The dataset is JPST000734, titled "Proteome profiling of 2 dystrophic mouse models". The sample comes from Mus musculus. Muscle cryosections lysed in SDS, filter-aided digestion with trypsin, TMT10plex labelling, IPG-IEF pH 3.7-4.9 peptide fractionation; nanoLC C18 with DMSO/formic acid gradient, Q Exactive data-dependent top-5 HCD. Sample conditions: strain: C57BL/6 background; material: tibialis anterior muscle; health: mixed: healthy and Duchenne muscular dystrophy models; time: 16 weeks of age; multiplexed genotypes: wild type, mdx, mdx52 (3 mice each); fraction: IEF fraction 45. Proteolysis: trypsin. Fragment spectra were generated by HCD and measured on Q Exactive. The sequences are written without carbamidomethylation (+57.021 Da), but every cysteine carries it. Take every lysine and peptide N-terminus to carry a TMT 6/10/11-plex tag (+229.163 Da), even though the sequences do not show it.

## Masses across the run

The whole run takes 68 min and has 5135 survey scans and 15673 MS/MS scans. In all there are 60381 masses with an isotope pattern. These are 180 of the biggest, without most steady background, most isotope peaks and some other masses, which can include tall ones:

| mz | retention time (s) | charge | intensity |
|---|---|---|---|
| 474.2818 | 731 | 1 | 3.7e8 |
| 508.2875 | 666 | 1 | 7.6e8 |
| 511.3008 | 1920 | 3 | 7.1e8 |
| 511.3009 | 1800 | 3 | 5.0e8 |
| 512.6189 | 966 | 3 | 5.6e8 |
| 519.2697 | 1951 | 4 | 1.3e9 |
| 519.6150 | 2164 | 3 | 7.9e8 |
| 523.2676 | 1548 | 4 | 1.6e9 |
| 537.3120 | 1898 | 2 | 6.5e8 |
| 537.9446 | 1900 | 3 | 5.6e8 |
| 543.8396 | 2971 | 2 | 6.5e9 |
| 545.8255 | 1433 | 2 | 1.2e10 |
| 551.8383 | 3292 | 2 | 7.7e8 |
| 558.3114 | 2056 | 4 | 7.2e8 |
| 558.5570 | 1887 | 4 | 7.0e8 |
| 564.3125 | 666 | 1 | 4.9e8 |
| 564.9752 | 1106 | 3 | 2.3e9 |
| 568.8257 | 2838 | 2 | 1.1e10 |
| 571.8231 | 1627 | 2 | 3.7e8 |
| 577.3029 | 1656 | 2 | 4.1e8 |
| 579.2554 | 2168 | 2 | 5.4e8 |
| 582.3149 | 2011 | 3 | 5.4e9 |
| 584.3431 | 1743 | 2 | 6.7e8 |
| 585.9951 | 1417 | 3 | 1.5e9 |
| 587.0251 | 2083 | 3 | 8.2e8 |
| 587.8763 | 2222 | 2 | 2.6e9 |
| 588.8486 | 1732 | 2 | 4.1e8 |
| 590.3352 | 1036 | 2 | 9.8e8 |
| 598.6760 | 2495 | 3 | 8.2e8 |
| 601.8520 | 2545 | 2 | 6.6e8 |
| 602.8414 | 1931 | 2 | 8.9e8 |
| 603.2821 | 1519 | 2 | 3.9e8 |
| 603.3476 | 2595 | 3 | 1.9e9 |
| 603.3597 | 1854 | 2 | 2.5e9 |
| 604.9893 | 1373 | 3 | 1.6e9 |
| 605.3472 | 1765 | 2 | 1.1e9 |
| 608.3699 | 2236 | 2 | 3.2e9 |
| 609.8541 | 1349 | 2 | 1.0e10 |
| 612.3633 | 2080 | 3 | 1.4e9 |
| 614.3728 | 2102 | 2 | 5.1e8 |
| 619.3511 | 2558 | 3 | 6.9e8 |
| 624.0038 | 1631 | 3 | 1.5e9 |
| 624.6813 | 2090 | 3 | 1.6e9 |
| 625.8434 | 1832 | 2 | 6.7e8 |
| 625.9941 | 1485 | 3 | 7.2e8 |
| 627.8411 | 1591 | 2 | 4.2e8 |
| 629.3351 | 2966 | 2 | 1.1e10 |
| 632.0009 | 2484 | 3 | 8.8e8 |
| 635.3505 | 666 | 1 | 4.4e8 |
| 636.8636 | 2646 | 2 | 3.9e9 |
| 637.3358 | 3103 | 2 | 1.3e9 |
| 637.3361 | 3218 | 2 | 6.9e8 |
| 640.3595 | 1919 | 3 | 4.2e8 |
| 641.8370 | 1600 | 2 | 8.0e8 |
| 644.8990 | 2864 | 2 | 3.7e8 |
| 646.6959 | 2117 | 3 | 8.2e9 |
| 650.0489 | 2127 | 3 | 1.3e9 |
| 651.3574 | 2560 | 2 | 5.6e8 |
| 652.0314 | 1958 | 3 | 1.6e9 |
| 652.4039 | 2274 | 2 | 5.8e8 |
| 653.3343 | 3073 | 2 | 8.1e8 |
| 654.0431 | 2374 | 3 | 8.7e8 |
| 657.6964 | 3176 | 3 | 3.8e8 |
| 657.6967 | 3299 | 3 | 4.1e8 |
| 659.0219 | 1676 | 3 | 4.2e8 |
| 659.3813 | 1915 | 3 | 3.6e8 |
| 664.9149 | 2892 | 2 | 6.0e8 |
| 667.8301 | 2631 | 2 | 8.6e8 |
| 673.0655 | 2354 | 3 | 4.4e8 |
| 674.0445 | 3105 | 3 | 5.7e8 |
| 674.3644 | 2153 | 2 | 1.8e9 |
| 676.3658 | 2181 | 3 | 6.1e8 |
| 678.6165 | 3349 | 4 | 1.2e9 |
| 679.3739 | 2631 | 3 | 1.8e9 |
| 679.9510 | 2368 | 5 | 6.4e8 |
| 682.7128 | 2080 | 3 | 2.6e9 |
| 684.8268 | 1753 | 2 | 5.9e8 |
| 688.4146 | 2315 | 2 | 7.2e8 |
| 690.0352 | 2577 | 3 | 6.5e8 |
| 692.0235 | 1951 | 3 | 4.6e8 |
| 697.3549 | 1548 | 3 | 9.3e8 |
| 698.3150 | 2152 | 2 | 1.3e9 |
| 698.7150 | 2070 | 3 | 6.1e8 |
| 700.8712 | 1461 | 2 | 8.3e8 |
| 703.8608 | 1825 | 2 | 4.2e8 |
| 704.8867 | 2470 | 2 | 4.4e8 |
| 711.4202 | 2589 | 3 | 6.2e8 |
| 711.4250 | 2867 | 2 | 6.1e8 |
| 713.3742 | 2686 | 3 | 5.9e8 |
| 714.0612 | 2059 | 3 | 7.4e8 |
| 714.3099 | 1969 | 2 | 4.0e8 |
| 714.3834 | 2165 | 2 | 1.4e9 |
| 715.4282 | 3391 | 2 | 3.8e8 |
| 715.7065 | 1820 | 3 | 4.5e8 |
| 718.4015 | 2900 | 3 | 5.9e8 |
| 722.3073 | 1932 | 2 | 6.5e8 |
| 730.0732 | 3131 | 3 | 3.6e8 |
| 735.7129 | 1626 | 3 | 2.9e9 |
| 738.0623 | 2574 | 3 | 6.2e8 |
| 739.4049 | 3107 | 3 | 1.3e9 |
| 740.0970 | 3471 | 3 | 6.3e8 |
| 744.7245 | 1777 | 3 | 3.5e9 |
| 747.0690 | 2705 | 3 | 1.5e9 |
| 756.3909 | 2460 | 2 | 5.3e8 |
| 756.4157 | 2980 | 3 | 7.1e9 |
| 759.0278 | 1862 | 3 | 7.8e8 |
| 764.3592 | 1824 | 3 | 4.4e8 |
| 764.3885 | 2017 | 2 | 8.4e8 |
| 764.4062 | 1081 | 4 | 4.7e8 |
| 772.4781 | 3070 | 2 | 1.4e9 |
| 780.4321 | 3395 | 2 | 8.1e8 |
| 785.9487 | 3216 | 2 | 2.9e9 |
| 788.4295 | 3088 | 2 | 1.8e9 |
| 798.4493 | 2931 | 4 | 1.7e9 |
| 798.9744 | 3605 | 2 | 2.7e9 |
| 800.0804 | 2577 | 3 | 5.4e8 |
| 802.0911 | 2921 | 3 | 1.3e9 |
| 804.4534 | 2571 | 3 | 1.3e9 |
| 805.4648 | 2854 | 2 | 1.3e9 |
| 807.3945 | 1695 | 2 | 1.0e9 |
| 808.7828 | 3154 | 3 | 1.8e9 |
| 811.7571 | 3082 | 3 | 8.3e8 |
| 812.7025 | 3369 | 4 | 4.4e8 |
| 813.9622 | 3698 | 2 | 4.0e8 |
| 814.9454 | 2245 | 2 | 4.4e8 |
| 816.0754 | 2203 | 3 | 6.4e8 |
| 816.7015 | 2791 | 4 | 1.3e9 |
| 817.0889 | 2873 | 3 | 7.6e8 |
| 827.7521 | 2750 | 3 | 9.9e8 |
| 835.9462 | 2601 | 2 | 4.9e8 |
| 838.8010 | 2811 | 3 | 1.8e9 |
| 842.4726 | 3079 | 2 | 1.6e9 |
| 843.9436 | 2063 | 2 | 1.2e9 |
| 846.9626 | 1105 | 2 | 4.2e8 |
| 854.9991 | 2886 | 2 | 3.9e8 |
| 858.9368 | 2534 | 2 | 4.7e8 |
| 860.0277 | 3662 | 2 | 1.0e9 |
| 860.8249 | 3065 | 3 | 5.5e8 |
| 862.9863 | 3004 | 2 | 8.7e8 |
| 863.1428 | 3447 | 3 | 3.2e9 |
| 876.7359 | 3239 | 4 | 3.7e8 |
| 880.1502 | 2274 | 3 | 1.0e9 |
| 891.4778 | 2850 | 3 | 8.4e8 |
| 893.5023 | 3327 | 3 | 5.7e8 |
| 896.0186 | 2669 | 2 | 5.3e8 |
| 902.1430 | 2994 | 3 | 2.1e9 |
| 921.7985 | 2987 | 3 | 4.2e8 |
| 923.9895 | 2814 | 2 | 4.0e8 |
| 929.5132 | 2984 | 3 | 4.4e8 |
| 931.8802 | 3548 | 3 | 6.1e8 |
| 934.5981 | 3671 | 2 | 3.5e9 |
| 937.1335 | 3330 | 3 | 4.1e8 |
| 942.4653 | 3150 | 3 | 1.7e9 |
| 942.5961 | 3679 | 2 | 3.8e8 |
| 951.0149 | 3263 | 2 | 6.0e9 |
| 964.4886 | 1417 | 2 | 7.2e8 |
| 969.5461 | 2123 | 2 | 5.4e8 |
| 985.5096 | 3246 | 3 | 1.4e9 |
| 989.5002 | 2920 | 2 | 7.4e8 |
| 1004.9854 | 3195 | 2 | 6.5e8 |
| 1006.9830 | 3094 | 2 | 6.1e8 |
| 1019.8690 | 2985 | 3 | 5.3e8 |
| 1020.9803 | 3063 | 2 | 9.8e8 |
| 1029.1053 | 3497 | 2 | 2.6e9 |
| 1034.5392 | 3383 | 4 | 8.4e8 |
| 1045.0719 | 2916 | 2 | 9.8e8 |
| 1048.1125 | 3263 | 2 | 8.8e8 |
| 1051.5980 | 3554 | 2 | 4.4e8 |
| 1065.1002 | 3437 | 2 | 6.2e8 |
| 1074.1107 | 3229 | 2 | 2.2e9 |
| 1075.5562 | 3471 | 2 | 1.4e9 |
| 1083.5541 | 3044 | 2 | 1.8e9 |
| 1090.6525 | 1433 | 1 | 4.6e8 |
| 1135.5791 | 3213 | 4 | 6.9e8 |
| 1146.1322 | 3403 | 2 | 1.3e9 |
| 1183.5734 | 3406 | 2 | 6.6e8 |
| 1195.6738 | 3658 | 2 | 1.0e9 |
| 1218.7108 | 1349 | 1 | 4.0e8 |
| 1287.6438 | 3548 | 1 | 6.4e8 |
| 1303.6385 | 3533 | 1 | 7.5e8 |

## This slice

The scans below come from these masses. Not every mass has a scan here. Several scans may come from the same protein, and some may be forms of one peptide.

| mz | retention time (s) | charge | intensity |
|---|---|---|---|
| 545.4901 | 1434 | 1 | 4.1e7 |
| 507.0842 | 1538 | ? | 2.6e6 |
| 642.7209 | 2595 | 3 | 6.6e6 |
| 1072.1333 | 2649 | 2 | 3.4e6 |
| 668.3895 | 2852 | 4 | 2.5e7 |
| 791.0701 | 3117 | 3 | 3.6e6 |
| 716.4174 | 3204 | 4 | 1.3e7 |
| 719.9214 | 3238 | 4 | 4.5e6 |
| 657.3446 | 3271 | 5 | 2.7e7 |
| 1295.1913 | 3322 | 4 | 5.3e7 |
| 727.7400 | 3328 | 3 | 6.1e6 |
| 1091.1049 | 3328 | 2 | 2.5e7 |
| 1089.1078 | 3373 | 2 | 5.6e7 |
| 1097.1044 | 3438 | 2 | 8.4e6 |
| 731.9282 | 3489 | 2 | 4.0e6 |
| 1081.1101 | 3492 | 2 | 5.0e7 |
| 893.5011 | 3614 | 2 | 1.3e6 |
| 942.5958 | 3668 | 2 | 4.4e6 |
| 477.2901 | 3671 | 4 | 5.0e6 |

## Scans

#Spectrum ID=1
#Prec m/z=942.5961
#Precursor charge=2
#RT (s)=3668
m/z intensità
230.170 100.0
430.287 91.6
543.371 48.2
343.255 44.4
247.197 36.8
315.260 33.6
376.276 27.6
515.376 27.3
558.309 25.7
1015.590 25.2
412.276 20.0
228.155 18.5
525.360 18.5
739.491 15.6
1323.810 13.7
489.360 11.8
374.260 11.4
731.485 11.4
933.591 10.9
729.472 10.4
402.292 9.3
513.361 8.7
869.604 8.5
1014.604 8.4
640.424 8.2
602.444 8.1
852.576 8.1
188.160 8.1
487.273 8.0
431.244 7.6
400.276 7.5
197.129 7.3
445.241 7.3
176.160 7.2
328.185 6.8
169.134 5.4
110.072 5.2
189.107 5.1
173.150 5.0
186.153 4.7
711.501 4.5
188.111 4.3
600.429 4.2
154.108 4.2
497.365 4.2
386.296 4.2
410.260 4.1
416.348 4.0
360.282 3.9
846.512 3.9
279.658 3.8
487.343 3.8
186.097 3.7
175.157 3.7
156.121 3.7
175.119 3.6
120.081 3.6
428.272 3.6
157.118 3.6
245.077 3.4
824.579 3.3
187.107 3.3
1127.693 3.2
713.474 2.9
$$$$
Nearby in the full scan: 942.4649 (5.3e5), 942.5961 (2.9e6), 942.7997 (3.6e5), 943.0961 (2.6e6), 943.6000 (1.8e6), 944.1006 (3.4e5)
Ions assigned: -
Ranking: unassigned

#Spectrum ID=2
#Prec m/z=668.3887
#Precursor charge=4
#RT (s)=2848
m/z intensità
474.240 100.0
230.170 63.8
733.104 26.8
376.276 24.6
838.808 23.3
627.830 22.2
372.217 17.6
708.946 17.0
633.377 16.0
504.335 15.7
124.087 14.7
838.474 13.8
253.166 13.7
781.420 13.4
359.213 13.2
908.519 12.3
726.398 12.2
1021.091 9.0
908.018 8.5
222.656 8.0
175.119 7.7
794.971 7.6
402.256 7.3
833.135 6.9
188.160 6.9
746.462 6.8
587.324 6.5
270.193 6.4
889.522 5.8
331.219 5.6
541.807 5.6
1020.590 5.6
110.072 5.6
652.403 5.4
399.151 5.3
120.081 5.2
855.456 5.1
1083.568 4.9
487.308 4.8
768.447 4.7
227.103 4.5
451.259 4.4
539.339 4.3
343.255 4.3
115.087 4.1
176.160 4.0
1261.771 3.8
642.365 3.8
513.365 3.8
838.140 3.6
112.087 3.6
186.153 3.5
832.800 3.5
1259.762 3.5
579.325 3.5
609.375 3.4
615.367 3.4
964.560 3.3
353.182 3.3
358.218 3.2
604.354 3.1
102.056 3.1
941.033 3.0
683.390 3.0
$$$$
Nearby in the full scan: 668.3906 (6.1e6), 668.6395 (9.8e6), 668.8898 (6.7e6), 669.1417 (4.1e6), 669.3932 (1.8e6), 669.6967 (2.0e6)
Ions assigned: y1 +K at 376.276, y2 +Q at 504.335, y3 +E at 633.377, y4 +I at 746.462, y5 +E[Methyl] at 889.522, y7++ +GK at 652.403, y8++ +L at 708.946, y10++ +GD at 794.971, y12++ +PE at 908.018, y13++ +L at 964.560, y15+++ +LR at 733.104, b1 +E at 359.213, b2 +D at 474.240, b3 +L at 587.324, b4++ +R at 372.217, b7++ +LPE at 541.807, b9++ +GD at 627.830, b13+++ at 642.365, y2-NH3 at 487.308, y3-H2O at 615.367, b4-NH3 at 726.398, a1 at 331.219, internal-PE at 227.103, internal-LR at 270.193, internal-PEGD at 399.151, immonium E at 102.056, immonium R-NH3 at 112.087, whole tag at 230.170, y12++ iso1 at 908.519
Ranking:
1) EDLRLPEGDLGKE[Methyl]IEQK [90%]

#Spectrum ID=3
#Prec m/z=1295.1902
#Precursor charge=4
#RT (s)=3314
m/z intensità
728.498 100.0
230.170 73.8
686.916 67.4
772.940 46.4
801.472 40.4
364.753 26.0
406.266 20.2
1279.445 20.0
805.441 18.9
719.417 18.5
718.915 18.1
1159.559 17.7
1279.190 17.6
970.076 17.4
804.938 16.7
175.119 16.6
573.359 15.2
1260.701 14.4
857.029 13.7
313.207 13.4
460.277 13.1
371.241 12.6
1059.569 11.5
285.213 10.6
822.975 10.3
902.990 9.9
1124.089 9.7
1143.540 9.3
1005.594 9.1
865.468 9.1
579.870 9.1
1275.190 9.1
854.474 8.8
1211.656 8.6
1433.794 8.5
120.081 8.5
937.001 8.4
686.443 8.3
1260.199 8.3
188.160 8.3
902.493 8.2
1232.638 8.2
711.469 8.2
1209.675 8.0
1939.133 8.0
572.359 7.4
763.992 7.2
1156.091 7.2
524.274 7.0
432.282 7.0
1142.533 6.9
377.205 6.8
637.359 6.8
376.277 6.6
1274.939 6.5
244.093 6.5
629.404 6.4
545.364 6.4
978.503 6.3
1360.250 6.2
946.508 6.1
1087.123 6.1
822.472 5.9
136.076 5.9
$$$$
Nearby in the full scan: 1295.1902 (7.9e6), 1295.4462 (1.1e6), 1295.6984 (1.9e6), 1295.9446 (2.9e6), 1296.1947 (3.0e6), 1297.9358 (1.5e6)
Ions assigned: y1 +R at 175.119, y3 +PV at 371.241, y4 +K at 728.498, y4++ at 364.753, y9++ at 763.992, y11++ +GE at 857.029, y13 +PE at 1939.133, y13++ at 970.076, y14++ +A at 1005.594, y15++ +Y at 1087.123, y18++ +GST at 1209.675, y19++ +T at 1260.199, y21++ +SI at 1360.250, y22++ +F at 1433.794, b1 +M[Oxidation] at 377.205, b2 +F at 524.274, b3 +I at 637.359, b5 +ID at 865.468, b8++ +KVD at 718.915, b10++ +GD at 804.938, b11++ +V at 854.474, b16++ at 1156.091, y4-NH3 at 711.469, b2-CH4SO at 460.277, b3-CH4SO at 573.359, b4-CH4SO at 686.443, b5-CH4SO at 801.472, internal-DKV at 572.359, immonium F at 120.081, immonium Y at 136.076, whole tag at 230.170, b8++ iso1 at 719.417, b10++ iso1 at 805.441, y19++ iso1 at 1260.701
Ranking:
1) M[Oxidation]FIIDKVDGDVCSLNEFSITGSTYAPEGEVLKNDKPVR at M+1 [95%]

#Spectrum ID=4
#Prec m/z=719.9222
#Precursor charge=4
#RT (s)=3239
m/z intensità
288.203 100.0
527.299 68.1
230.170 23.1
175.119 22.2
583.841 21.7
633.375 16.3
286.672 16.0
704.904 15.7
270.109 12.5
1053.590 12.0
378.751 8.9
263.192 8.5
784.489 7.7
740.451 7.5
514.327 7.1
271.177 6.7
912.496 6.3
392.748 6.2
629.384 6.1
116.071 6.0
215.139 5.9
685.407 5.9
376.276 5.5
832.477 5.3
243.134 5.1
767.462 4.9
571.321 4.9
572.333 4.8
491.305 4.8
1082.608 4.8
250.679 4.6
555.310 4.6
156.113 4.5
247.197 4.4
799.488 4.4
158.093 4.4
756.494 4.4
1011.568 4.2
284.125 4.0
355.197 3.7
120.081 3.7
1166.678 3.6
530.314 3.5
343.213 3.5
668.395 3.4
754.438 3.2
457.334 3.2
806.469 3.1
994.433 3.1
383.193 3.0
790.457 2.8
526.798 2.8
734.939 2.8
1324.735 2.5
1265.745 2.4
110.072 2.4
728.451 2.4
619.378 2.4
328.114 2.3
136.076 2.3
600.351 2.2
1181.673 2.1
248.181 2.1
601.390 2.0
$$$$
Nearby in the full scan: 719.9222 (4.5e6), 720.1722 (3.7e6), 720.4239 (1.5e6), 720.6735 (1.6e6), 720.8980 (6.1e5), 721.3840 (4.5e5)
Ions assigned: y1 +R at 175.119, y2 +I at 288.203, y5 +PAD at 571.321, y7++ +KV at 514.327, y9++ +GD at 600.351, y12++ +VAV at 734.939, y13++ +E[Methyl] at 806.469, b3 +ARD at 572.333, b3++ at 286.672, b4++ +I at 343.213, b5 +V at 784.489, b5++ at 392.748, b8 +PGD at 1053.590, b8++ at 527.299, b9 +I at 1166.678, b9++ at 583.841, b10 +V at 1265.745, b10++ at 633.375, b11++ +E[Methyl] at 704.904, b12++ +V at 754.438, y1-NH3 at 158.093, y2-NH3 at 271.177, b3-NH3 at 555.310, b4-NH3 at 668.395, b5-NH3 at 767.462, a5 at 756.494, internal-VE[Methyl]-CO at 215.139, internal-VE[Methyl] at 243.134, internal-PGD at 270.109, internal-PAD at 284.125, internal-PGDI at 383.193, internal-KV at 457.334, internal-GDK at 530.314, internal-VGDK at 629.384, whole tag at 230.170
Ranking:
1) ARDIVPGDIVE[Methyl]VAVGDKVPADIR [70%]
2) ARDIVPGDIVE[Methyl]VAVGDKVPADLR [20%]
I/L variants: identical fragment masses.

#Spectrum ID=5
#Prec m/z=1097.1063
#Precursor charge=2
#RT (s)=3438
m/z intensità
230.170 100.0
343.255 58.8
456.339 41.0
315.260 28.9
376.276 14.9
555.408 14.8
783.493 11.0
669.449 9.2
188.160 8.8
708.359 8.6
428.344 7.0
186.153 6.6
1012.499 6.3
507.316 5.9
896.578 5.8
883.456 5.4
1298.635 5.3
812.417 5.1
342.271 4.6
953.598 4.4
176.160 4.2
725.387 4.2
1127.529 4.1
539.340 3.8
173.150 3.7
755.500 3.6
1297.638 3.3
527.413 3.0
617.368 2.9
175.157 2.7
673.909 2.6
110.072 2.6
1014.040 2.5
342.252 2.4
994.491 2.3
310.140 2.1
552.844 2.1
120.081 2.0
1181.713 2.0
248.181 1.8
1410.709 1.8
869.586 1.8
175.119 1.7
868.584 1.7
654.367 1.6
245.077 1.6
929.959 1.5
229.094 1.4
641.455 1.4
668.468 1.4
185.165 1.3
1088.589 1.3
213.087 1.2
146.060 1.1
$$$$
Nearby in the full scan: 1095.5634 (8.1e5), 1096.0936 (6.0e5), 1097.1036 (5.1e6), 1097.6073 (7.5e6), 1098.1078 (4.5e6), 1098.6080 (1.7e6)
Ions assigned: y1 +K at 376.276, y2 +M at 507.316, y3 +W[Dioxidation] at 725.387, y4 +S at 812.417, y5 +A at 883.456, y6 +E at 1012.499, y7 +D at 1127.529, y9 +GI at 1297.638, y10 +L at 1410.709, b1 +I at 343.255, b2 +I at 456.339, b3 +V at 555.408, b4 +N at 669.449, b5 +N at 783.493, b6 +L at 896.578, b7 +G at 953.598, b9 +ID at 1181.713, y3-NH3 at 708.359, y6-H2O at 994.491, a1 at 315.260, a2 at 428.344, a3 at 527.413, a4 at 641.455, a5 at 755.500, a6 at 868.584, precursor-NH3++ at 1088.589, internal-NN at 229.094, internal-DE at 245.077, whole tag at 230.170, a6 iso1 at 869.586
Ranking:
1) IIVNNLGIDEASW[Dioxidation]MK [90%]

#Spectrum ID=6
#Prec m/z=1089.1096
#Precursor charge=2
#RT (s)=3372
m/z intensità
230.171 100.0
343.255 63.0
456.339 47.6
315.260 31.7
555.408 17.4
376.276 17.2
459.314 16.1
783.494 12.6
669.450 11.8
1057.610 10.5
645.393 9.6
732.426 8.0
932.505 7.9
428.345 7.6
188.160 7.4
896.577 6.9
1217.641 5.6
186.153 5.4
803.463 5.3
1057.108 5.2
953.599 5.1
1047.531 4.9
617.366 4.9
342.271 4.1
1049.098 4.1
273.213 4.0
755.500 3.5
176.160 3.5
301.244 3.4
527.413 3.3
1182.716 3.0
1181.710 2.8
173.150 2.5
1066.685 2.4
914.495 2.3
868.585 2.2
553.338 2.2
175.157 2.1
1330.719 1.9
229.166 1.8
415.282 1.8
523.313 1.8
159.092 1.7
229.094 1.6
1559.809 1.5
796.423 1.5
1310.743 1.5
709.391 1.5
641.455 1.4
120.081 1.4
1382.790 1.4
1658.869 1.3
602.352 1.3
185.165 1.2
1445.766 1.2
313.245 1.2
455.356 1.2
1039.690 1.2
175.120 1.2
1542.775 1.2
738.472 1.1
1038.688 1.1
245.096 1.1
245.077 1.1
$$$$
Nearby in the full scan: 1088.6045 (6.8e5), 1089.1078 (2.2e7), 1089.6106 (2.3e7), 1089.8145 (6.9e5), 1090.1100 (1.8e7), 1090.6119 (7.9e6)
Against scan 5, this peptide measures about 15.99 Da lighter. The peaks in common include scan 5's b2, b3, b4, b5, b6, b7, b9 and y1. Moved by the same mass: scan 5's y3 to 709.391, y4 to 796.423.
Ions assigned: y1 +K at 376.276, y2 +M[Oxidation] at 523.313, y3 +W at 709.391, y4 +S at 796.423, b1 +I at 343.255, b2 +I at 456.339, b3 +V at 555.408, b4 +N at 669.450, b5 +N at 783.494, b6 +L at 896.577, b7 +G at 953.599, b8 +I at 1066.685, b9 +D at 1181.710, b10 +E at 1310.743, y2-CH4SO at 459.314, y3-CH4SO at 645.393, y4-CH4SO at 732.426, y5-CH4SO at 803.463, y6-CH4SO at 932.505, y7-CH4SO at 1047.531, y9-CH4SO at 1217.641, y10-CH4SO at 1330.719, a1 at 315.260, a2 at 428.345, a3 at 527.413, a4 at 641.455, a5 at 755.500, a6 at 868.585, a8 at 1038.688, precursor-CH4SO++ at 1057.108, internal-NN at 229.094, internal-DE at 245.077, immonium W at 159.092, whole tag at 230.171, a8 iso1 at 1039.690, precursor-CH4SO++ iso1 at 1057.610, b9 iso1 at 1182.716
Ranking:
1) IIVNNLGIDEASWM[Oxidation]K [99%]

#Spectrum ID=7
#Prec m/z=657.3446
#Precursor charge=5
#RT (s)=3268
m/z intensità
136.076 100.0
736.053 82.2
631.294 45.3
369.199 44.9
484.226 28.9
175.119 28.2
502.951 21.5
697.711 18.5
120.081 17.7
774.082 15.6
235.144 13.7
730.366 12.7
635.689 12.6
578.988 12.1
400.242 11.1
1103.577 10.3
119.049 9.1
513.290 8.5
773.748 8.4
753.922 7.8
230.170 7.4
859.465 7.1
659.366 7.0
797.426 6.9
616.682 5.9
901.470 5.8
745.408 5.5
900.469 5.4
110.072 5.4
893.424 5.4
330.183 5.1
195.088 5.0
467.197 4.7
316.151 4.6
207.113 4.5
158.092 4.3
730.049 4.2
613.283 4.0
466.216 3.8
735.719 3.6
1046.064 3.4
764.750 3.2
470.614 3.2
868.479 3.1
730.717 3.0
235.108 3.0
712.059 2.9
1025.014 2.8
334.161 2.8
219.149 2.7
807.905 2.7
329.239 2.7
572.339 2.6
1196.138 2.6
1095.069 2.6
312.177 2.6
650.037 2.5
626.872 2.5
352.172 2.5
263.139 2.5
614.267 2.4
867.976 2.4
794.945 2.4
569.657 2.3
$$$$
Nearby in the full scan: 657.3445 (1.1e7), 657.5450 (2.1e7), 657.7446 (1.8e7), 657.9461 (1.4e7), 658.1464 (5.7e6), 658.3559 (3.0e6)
Ions assigned: y1 +R at 175.119, y2 +H at 312.177, y3 +G at 369.199, y4 +N[Deamidated] at 484.226, y5 +F at 631.294, y5++ at 316.151, y6 +V at 730.366, y7 +Y at 893.424, b1 +V at 329.239, b3 +GW at 572.339, b5++ +AR at 400.242, b7++ +PE at 513.290, b11++ at 753.922, b11+++ at 502.951, b13++ +VE at 867.976, b13+++ at 578.988, b14+++ +L at 616.682, b15+++ +G at 635.689, b16+++ +A at 659.366, b17++ +D at 1046.064, b17+++ at 697.711, b18++ +D at 1103.577, b18+++ at 736.053, b19+++ +L at 773.748, b20+++ +A at 797.426, y1-NH3 at 158.092, y3-NH3 at 352.172, y4-H2O at 466.216, y4-NH3 at 467.197, y5-NH3 at 614.267, b11-NH3++ at 745.408, b12-NH3++ at 794.945, b13-NH3++ at 859.465, b18-NH3++ at 1095.069, internal-GH at 195.088, internal-AY-CO at 207.113, internal-AY at 235.108, internal-YV-CO at 235.144, internal-YV at 263.139, immonium H at 110.072, immonium F at 120.081, immonium Y at 136.076, whole tag at 230.170, b19+++ iso1 at 774.082, b13++ iso1 at 868.479
Ranking:
1) VGWARPELRPDVELGADDLAYVFN[Deamidated]GHR [99%]

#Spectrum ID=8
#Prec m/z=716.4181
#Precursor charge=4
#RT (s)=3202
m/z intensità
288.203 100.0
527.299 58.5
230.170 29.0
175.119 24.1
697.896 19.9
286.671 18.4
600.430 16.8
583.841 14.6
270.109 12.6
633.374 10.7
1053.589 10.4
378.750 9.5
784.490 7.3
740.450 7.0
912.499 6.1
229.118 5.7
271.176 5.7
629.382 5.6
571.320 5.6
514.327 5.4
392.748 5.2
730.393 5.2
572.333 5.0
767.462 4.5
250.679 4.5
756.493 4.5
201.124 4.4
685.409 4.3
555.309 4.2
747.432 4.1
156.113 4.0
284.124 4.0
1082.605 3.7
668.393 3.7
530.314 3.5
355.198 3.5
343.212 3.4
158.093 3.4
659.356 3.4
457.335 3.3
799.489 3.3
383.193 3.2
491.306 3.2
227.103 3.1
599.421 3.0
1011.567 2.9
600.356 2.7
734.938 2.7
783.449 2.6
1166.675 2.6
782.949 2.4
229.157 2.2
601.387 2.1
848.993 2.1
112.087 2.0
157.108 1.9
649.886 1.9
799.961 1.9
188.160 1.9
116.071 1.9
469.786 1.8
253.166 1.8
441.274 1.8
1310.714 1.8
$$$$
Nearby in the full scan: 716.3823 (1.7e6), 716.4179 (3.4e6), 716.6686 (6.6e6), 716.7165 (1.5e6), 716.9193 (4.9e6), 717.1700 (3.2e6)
Ions assigned: y1 +R at 175.119, y2 +I at 288.203, y5 +PAD at 571.320, y7++ +KV at 514.327, y9++ +GD at 600.356, y10++ +V at 649.886, y12++ +VA at 734.938, y14++ +VE at 848.993, b2++ +AR at 229.157, b3 +D at 572.333, b3++ at 286.671, b4++ +I at 343.212, b5 +V at 784.490, b5++ at 392.748, b6++ +P at 441.274, b7++ +G at 469.786, b8 +D at 1053.589, b8++ at 527.299, b9 +I at 1166.675, b9++ at 583.841, b10++ +V at 633.374, b11++ +E at 697.896, b12++ +V at 747.432, b13++ +A at 782.949, y1-H2O at 157.108, y1-NH3 at 158.093, y2-NH3 at 271.176, b3-NH3 at 555.309, b4-NH3 at 668.393, b5-NH3 at 767.462, a5 at 756.493, internal-DI-CO at 201.124, internal-DI at 229.118, internal-PGD at 270.109, internal-PAD at 284.124, internal-PGDI at 383.193, internal-KV at 457.335, internal-GDK at 530.314, internal-VGDK at 629.382, immonium R-NH3 at 112.087, whole tag at 230.170, b13++ iso1 at 783.449
Ranking:
1) ARDIVPGDIVEVAVGDKVPADIR [70%]
2) ARDIVPGDIVEVAVGDKVPADLR [25%]
I/L variants: identical fragment masses.

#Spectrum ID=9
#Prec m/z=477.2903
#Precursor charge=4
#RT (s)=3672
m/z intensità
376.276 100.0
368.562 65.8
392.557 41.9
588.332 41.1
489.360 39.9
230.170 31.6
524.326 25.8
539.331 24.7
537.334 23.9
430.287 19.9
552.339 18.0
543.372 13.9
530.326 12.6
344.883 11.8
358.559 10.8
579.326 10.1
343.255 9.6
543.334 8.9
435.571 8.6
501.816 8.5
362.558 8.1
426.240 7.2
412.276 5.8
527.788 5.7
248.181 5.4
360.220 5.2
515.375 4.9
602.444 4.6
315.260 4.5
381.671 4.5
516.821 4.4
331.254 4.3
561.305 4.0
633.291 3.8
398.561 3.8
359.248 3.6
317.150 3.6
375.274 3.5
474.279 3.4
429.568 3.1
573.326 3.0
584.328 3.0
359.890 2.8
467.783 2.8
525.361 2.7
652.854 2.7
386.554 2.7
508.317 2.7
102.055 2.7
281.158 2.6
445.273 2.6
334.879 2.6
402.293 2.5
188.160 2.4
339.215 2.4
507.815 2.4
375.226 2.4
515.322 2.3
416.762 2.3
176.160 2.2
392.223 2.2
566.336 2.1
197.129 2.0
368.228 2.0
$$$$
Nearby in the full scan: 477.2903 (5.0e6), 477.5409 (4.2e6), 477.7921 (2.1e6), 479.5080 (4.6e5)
Ions assigned: y1 +K at 376.276, y2 +L at 489.360, y3 +L at 602.444, y7++ at 527.788, y8++ +I at 584.328, b1 +I at 343.255, b2 +S at 430.287, b3 +L at 543.372, y1-NH3 at 359.248, b2-H2O at 412.276, b3-H2O at 525.361, a1 at 315.260, a2 at 402.293, a3 at 515.375, internal-PVIGLD[Cation:Ca] at 633.291, immonium E at 102.055, whole tag at 230.170
Ranking:
1) ISLPVIGLDELLK and a calcium ion in place of two protons (+37.947 Da), position not fixed by the fragments [90%]

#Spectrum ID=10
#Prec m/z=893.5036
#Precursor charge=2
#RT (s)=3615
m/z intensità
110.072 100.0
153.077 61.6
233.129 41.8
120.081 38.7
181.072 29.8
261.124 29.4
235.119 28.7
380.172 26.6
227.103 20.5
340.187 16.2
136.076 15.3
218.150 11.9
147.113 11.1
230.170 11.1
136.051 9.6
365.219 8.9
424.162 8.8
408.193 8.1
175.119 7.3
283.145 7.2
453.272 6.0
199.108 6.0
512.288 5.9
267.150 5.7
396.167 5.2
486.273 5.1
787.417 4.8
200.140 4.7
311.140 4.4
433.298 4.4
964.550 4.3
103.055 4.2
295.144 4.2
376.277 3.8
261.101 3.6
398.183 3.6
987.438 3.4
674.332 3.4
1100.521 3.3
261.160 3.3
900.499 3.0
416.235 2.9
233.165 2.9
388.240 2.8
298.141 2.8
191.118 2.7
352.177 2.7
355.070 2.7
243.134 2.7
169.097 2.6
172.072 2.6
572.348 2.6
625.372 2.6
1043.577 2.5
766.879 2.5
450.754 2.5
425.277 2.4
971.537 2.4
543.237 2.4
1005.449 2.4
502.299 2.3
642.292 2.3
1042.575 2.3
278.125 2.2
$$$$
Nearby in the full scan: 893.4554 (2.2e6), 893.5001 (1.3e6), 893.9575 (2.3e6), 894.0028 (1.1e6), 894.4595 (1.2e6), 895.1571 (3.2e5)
Ions assigned: y1 +R at 175.119, y4 +E[Methyl]AI at 502.299, b2 +GE at 416.235, b6 at 674.332, b7 +L at 787.417, b8 +L at 900.499, b9 +A at 971.537, b10 +A at 1042.575, a2 at 388.240, whole tag at 230.170, b10 iso1 at 1043.577
Ranking:
1) GEGGSGLLAAIEE[Methyl]AIR [35%]

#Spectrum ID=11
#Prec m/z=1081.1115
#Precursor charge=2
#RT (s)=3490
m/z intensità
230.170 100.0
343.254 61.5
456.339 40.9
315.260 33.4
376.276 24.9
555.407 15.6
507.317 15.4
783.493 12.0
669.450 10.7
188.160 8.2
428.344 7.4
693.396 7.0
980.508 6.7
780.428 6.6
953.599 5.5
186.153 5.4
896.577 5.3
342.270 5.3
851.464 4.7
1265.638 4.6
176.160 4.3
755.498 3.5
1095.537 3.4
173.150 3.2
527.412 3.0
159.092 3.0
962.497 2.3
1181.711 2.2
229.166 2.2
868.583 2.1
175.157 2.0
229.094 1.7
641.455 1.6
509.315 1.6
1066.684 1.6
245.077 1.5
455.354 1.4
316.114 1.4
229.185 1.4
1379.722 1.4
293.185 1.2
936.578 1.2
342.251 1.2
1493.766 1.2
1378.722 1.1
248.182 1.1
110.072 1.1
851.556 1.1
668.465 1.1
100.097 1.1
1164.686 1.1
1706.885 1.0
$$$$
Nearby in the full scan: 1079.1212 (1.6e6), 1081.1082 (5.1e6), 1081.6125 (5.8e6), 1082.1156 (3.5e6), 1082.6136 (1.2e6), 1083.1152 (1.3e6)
Against scan 6, the neutral mass is about 16.00 Da lighter. Recurring here: scan 6's b3, b4, b5, b6, b7, b8, b9 and y1. Moved by the same mass: scan 6's y2 to 507.317, y3 to 693.396, y4 to 780.428.
Ions assigned: y1 +K at 376.276, y2 +M at 507.317, y3 +W at 693.396, y4 +S at 780.428, y5 +A at 851.464, y6 +E at 980.508, y7 +D at 1095.537, y9 +GI at 1265.638, y10 +L at 1378.722, b1 +I at 343.254, b2 +I at 456.339, b3 +V at 555.407, b4 +N at 669.450, b5 +N at 783.493, b6 +L at 896.577, b7 +G at 953.599, b8 +I at 1066.684, b9 +D at 1181.711, y6-H2O at 962.497, b7-NH3 at 936.578, b9-NH3 at 1164.686, a1 at 315.260, a2 at 428.344, a3 at 527.412, a4 at 641.455, a5 at 755.498, a6 at 868.583, internal-NN at 229.094, internal-DE at 245.077, internal-DEA at 316.114, immonium W at 159.092, whole tag at 230.170, y10 iso1 at 1379.722
Ranking:
1) IIVNNLGIDEASWMK [99%]

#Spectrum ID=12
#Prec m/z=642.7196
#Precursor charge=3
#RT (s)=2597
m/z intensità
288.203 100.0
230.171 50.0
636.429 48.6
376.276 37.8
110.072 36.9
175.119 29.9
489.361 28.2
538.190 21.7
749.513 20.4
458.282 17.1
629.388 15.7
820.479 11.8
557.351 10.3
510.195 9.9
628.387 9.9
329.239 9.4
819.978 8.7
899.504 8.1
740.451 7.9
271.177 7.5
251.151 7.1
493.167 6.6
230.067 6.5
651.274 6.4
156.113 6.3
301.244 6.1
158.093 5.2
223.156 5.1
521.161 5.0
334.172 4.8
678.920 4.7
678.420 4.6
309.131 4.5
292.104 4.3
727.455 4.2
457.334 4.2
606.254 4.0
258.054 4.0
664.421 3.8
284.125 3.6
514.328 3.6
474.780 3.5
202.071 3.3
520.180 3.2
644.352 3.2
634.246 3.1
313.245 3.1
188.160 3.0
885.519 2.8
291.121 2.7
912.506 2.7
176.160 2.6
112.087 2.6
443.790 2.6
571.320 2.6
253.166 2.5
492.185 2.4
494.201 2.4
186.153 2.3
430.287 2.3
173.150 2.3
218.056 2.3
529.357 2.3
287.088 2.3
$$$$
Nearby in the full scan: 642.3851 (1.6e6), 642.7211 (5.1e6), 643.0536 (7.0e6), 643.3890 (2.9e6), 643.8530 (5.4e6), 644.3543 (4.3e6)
Ions assigned: y1 +R at 175.119, y2 +I at 288.203, y5 +PAD at 571.320, y7++ +KV at 514.328, b1 +V at 329.239, b2 +E at 458.282, b3 +V at 557.351, b4 +A at 628.387, b5 +V at 727.455, b7 +GD at 899.504, b9++ +KV at 678.420, b12++ +PAD at 819.978, y1-NH3 at 158.093, y2-NH3 at 271.177, a1 at 301.244, a2 at 430.287, a3 at 529.357, internal-PAD at 284.125, immonium R-NH3 at 112.087, whole tag at 230.171, b9++ iso1 at 678.920, b12++ iso1 at 820.479
Ranking:
1) VEVAVGDKVPADIR [75%]
2) VEVAVGDKVPADLR [25%]
I/L variants: identical fragment masses.

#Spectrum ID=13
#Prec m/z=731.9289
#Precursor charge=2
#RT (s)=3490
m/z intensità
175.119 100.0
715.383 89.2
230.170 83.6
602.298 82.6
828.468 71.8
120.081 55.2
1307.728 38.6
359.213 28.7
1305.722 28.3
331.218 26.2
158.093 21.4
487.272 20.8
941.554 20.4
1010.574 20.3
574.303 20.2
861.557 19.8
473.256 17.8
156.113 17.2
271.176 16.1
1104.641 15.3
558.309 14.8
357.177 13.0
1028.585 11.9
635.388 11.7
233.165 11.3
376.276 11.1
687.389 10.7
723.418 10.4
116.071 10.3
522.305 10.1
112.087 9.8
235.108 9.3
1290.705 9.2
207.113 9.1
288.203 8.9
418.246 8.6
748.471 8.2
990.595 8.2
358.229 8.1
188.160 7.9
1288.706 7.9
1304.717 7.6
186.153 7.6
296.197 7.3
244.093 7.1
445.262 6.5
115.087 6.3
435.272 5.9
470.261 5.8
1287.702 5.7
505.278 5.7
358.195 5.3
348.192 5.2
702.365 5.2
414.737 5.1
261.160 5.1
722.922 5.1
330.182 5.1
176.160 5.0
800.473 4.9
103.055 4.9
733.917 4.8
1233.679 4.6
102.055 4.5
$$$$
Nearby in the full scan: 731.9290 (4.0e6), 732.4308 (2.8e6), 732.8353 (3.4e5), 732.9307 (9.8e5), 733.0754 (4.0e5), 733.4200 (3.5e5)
Ions assigned: y1 +R at 175.119, y2 +L at 288.203, y3 +F at 435.272, y4 +S at 522.305, y5 +I at 635.388, y6 +I at 748.471, y7 +L at 861.557, y8 +E at 990.595, y9 +N at 1104.641, b1 +E at 359.213, b2 +N at 473.256, b3 +E at 602.298, b4 +L at 715.383, b5 +I at 828.468, b6 +I at 941.554, b7 +S at 1028.585, y1-NH3 at 158.093, y2-NH3 at 271.176, y3-NH3 at 418.246, y4-NH3 at 505.278, b7-H2O at 1010.574, a1 at 331.218, a2 at 445.262, a3 at 574.303, a4 at 687.389, a5 at 800.473, precursor-H2O++ at 722.922, precursor-NH3++ at 723.418, internal-SF-CO at 207.113, internal-FL-CO at 233.165, internal-SF at 235.108, internal-NE at 244.093, internal-FL at 261.160, internal-ISF-H2O at 330.182, internal-ISF at 348.192, internal-NEL at 357.177, internal-NELI at 470.261, immonium E at 102.055, immonium R-NH3 at 112.087, immonium F at 120.081, whole tag at 230.170
Ranking:
1) ENELIISFLR [99%]

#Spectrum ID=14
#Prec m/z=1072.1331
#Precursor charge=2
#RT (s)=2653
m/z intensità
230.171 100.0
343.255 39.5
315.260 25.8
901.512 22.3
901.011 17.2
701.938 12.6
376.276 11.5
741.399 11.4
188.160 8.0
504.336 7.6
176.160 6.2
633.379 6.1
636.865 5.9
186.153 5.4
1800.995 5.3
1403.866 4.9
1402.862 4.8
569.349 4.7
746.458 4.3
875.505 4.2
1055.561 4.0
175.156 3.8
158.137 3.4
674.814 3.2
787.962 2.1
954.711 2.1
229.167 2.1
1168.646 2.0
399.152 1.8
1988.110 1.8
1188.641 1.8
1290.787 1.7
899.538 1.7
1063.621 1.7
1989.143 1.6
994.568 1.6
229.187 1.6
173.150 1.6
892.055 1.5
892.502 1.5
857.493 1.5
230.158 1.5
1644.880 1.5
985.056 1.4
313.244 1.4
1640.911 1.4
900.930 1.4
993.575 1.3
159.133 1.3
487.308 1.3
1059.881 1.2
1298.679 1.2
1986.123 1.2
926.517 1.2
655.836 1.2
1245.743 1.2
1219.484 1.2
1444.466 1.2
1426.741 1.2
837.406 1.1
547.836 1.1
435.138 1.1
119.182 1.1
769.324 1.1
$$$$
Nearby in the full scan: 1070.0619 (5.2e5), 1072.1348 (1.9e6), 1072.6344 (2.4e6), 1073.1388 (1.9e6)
Against scan 2, this peptide measures about 527.27 Da lighter. The peaks in common include scan 2's y1, y2, y3 and y4.
Ions assigned: y1 +K at 376.276, y2 +Q at 504.336, y3 +E at 633.379, y4 +I at 746.458, y5 +E at 875.505, y8 +LGK at 1402.862, y8++ at 701.938, y10++ +GD at 787.962, y12++ +PE at 901.011, b1 +L at 343.255, b3 +PE at 569.349, b5 +GD at 741.399, y2-NH3 at 487.308, y5-H2O at 857.493, y12-NH3++ at 892.502, a1 at 315.260, precursor-NH3++ at 1063.621, internal-PEGD at 399.152, whole tag at 230.171, y12++ iso1 at 901.512, y8 iso1 at 1403.866
Ranking:
1) LPEGDLGKEIEQK [99%]

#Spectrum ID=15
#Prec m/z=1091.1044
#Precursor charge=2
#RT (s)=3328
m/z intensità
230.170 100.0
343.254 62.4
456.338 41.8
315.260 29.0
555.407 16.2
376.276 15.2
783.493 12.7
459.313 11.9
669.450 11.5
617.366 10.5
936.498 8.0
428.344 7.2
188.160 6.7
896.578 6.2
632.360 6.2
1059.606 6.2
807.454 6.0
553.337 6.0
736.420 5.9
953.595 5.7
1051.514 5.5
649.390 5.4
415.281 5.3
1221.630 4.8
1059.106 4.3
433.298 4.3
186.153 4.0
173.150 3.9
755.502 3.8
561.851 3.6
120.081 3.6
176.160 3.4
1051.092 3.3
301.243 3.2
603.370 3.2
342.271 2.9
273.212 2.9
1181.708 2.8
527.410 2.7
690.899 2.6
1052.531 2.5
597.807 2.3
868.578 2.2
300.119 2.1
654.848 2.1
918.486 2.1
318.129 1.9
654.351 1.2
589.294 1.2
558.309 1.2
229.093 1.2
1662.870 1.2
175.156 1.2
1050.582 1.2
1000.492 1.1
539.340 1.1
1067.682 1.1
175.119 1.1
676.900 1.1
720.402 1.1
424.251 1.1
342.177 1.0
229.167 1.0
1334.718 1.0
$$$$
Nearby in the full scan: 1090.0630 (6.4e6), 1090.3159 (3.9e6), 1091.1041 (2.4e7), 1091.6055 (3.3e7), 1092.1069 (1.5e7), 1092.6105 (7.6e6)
Relative to scan 6, the neutral mass is about 3.99 Da heavier. Shared peaks include scan 6's b2, b3, b4, b5, b6, b7, b9 and y1.
Ions assigned: y1 +K at 376.276, y6 at 1000.492, b1 +I at 343.254, b2 +I at 456.338, b3 +V at 555.407, b4 +N at 669.450, b5 +N at 783.493, b6 +L at 896.578, b7 +G at 953.595, b9 +ID at 1181.708, y2-CH4SO at 459.313, y3-CH4SO at 649.390, y4-CH4SO at 736.420, y5-CH4SO at 807.454, y6-CH4SO at 936.498, y9-CH4SO at 1221.630, y10-CH4SO at 1334.718, a1 at 315.260, a2 at 428.344, a3 at 527.410, a5 at 755.502, a6 at 868.578, precursor-CH4SO++ at 1059.106, internal-NN at 229.093, internal-NNL at 342.177, whole tag at 230.170, precursor-CH4SO++ iso1 at 1059.606
Ranking:
1) IIVNNLGIDEASW[Trp->Kynurenin]M[Oxidation]K [85%]

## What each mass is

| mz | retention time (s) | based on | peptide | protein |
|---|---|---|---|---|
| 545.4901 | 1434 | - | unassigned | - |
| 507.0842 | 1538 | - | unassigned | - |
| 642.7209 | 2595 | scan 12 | VEVAVGDKVPADIR (I or L uncertain) | Atp2a1 (or a close relative) |
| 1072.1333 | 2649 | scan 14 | LPEGDLGKEIEQK | Eif5a |
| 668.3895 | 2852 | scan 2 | EDLRLPEGDLGKE[Methyl]IEQK | Eif5a |
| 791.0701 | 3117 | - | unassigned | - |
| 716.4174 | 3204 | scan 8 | ARDIVPGDIVEVAVGDKVPADIR (I or L uncertain) | Atp2a1 (or a close relative) |
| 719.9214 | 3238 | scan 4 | ARDIVPGDIVE[Methyl]VAVGDKVPADIR (I or L uncertain) | Atp2a1 (or a close relative) |
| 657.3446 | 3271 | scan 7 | VGWARPELRPDVELGADDLAYVFN[Deamidated]GHR | Ryr1 |
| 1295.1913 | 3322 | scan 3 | M[Oxidation]FIIDKVDGDVCSLNEFSITGSTYAPEGEVLKNDKPVR at M+1 | Atp2a1 |
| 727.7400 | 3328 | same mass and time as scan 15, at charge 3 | IIVNNLGIDEASW[Trp->Kynurenin]M[Oxidation]K | Ryr1 |
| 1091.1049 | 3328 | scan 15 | IIVNNLGIDEASW[Trp->Kynurenin]M[Oxidation]K | Ryr1 |
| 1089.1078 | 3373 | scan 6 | IIVNNLGIDEASWM[Oxidation]K | Ryr1 |
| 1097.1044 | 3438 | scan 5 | IIVNNLGIDEASW[Dioxidation]MK | Ryr1 |
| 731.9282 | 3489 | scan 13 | ENELIISFLR | Tbc1d1 |
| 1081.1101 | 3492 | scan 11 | IIVNNLGIDEASWMK | Ryr1 |
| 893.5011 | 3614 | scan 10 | GEGGSGLLAAIEE[Methyl]AIR (only a guess) | Ryr1, if the peptide is right |
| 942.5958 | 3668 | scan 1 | unassigned | - |
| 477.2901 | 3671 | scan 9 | ISLPVIGLDELLK + a calcium ion in place of two protons (+37.947 Da) (site open) | Atp2a1 |

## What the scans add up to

- Scans 2 and 14: 2 peptides of Eukaryotic translation initiation factor 5A-1 (Eif5a, P63242). These scans cover residues 110-126 of its 154 residues.
- Scans 3, 4, 8, 9 and 12: 4 peptides of Sarcoplasmic/endoplasmic reticulum calcium ATPase 1 (Atp2a1, Q8R429). These scans cover residues 142-164, 366-403 and 973-985 of its 994 residues. 2 of the peptides could also come from a close relative.
- Scans 5, 6, 7, 11 and 15: 2 peptides of Ryanodine receptor 1 (Ryr1, E9PZQ0). These scans cover residues 1103-1129 and 3323-3337 of its 5035 residues. Scan 10 may belong here too.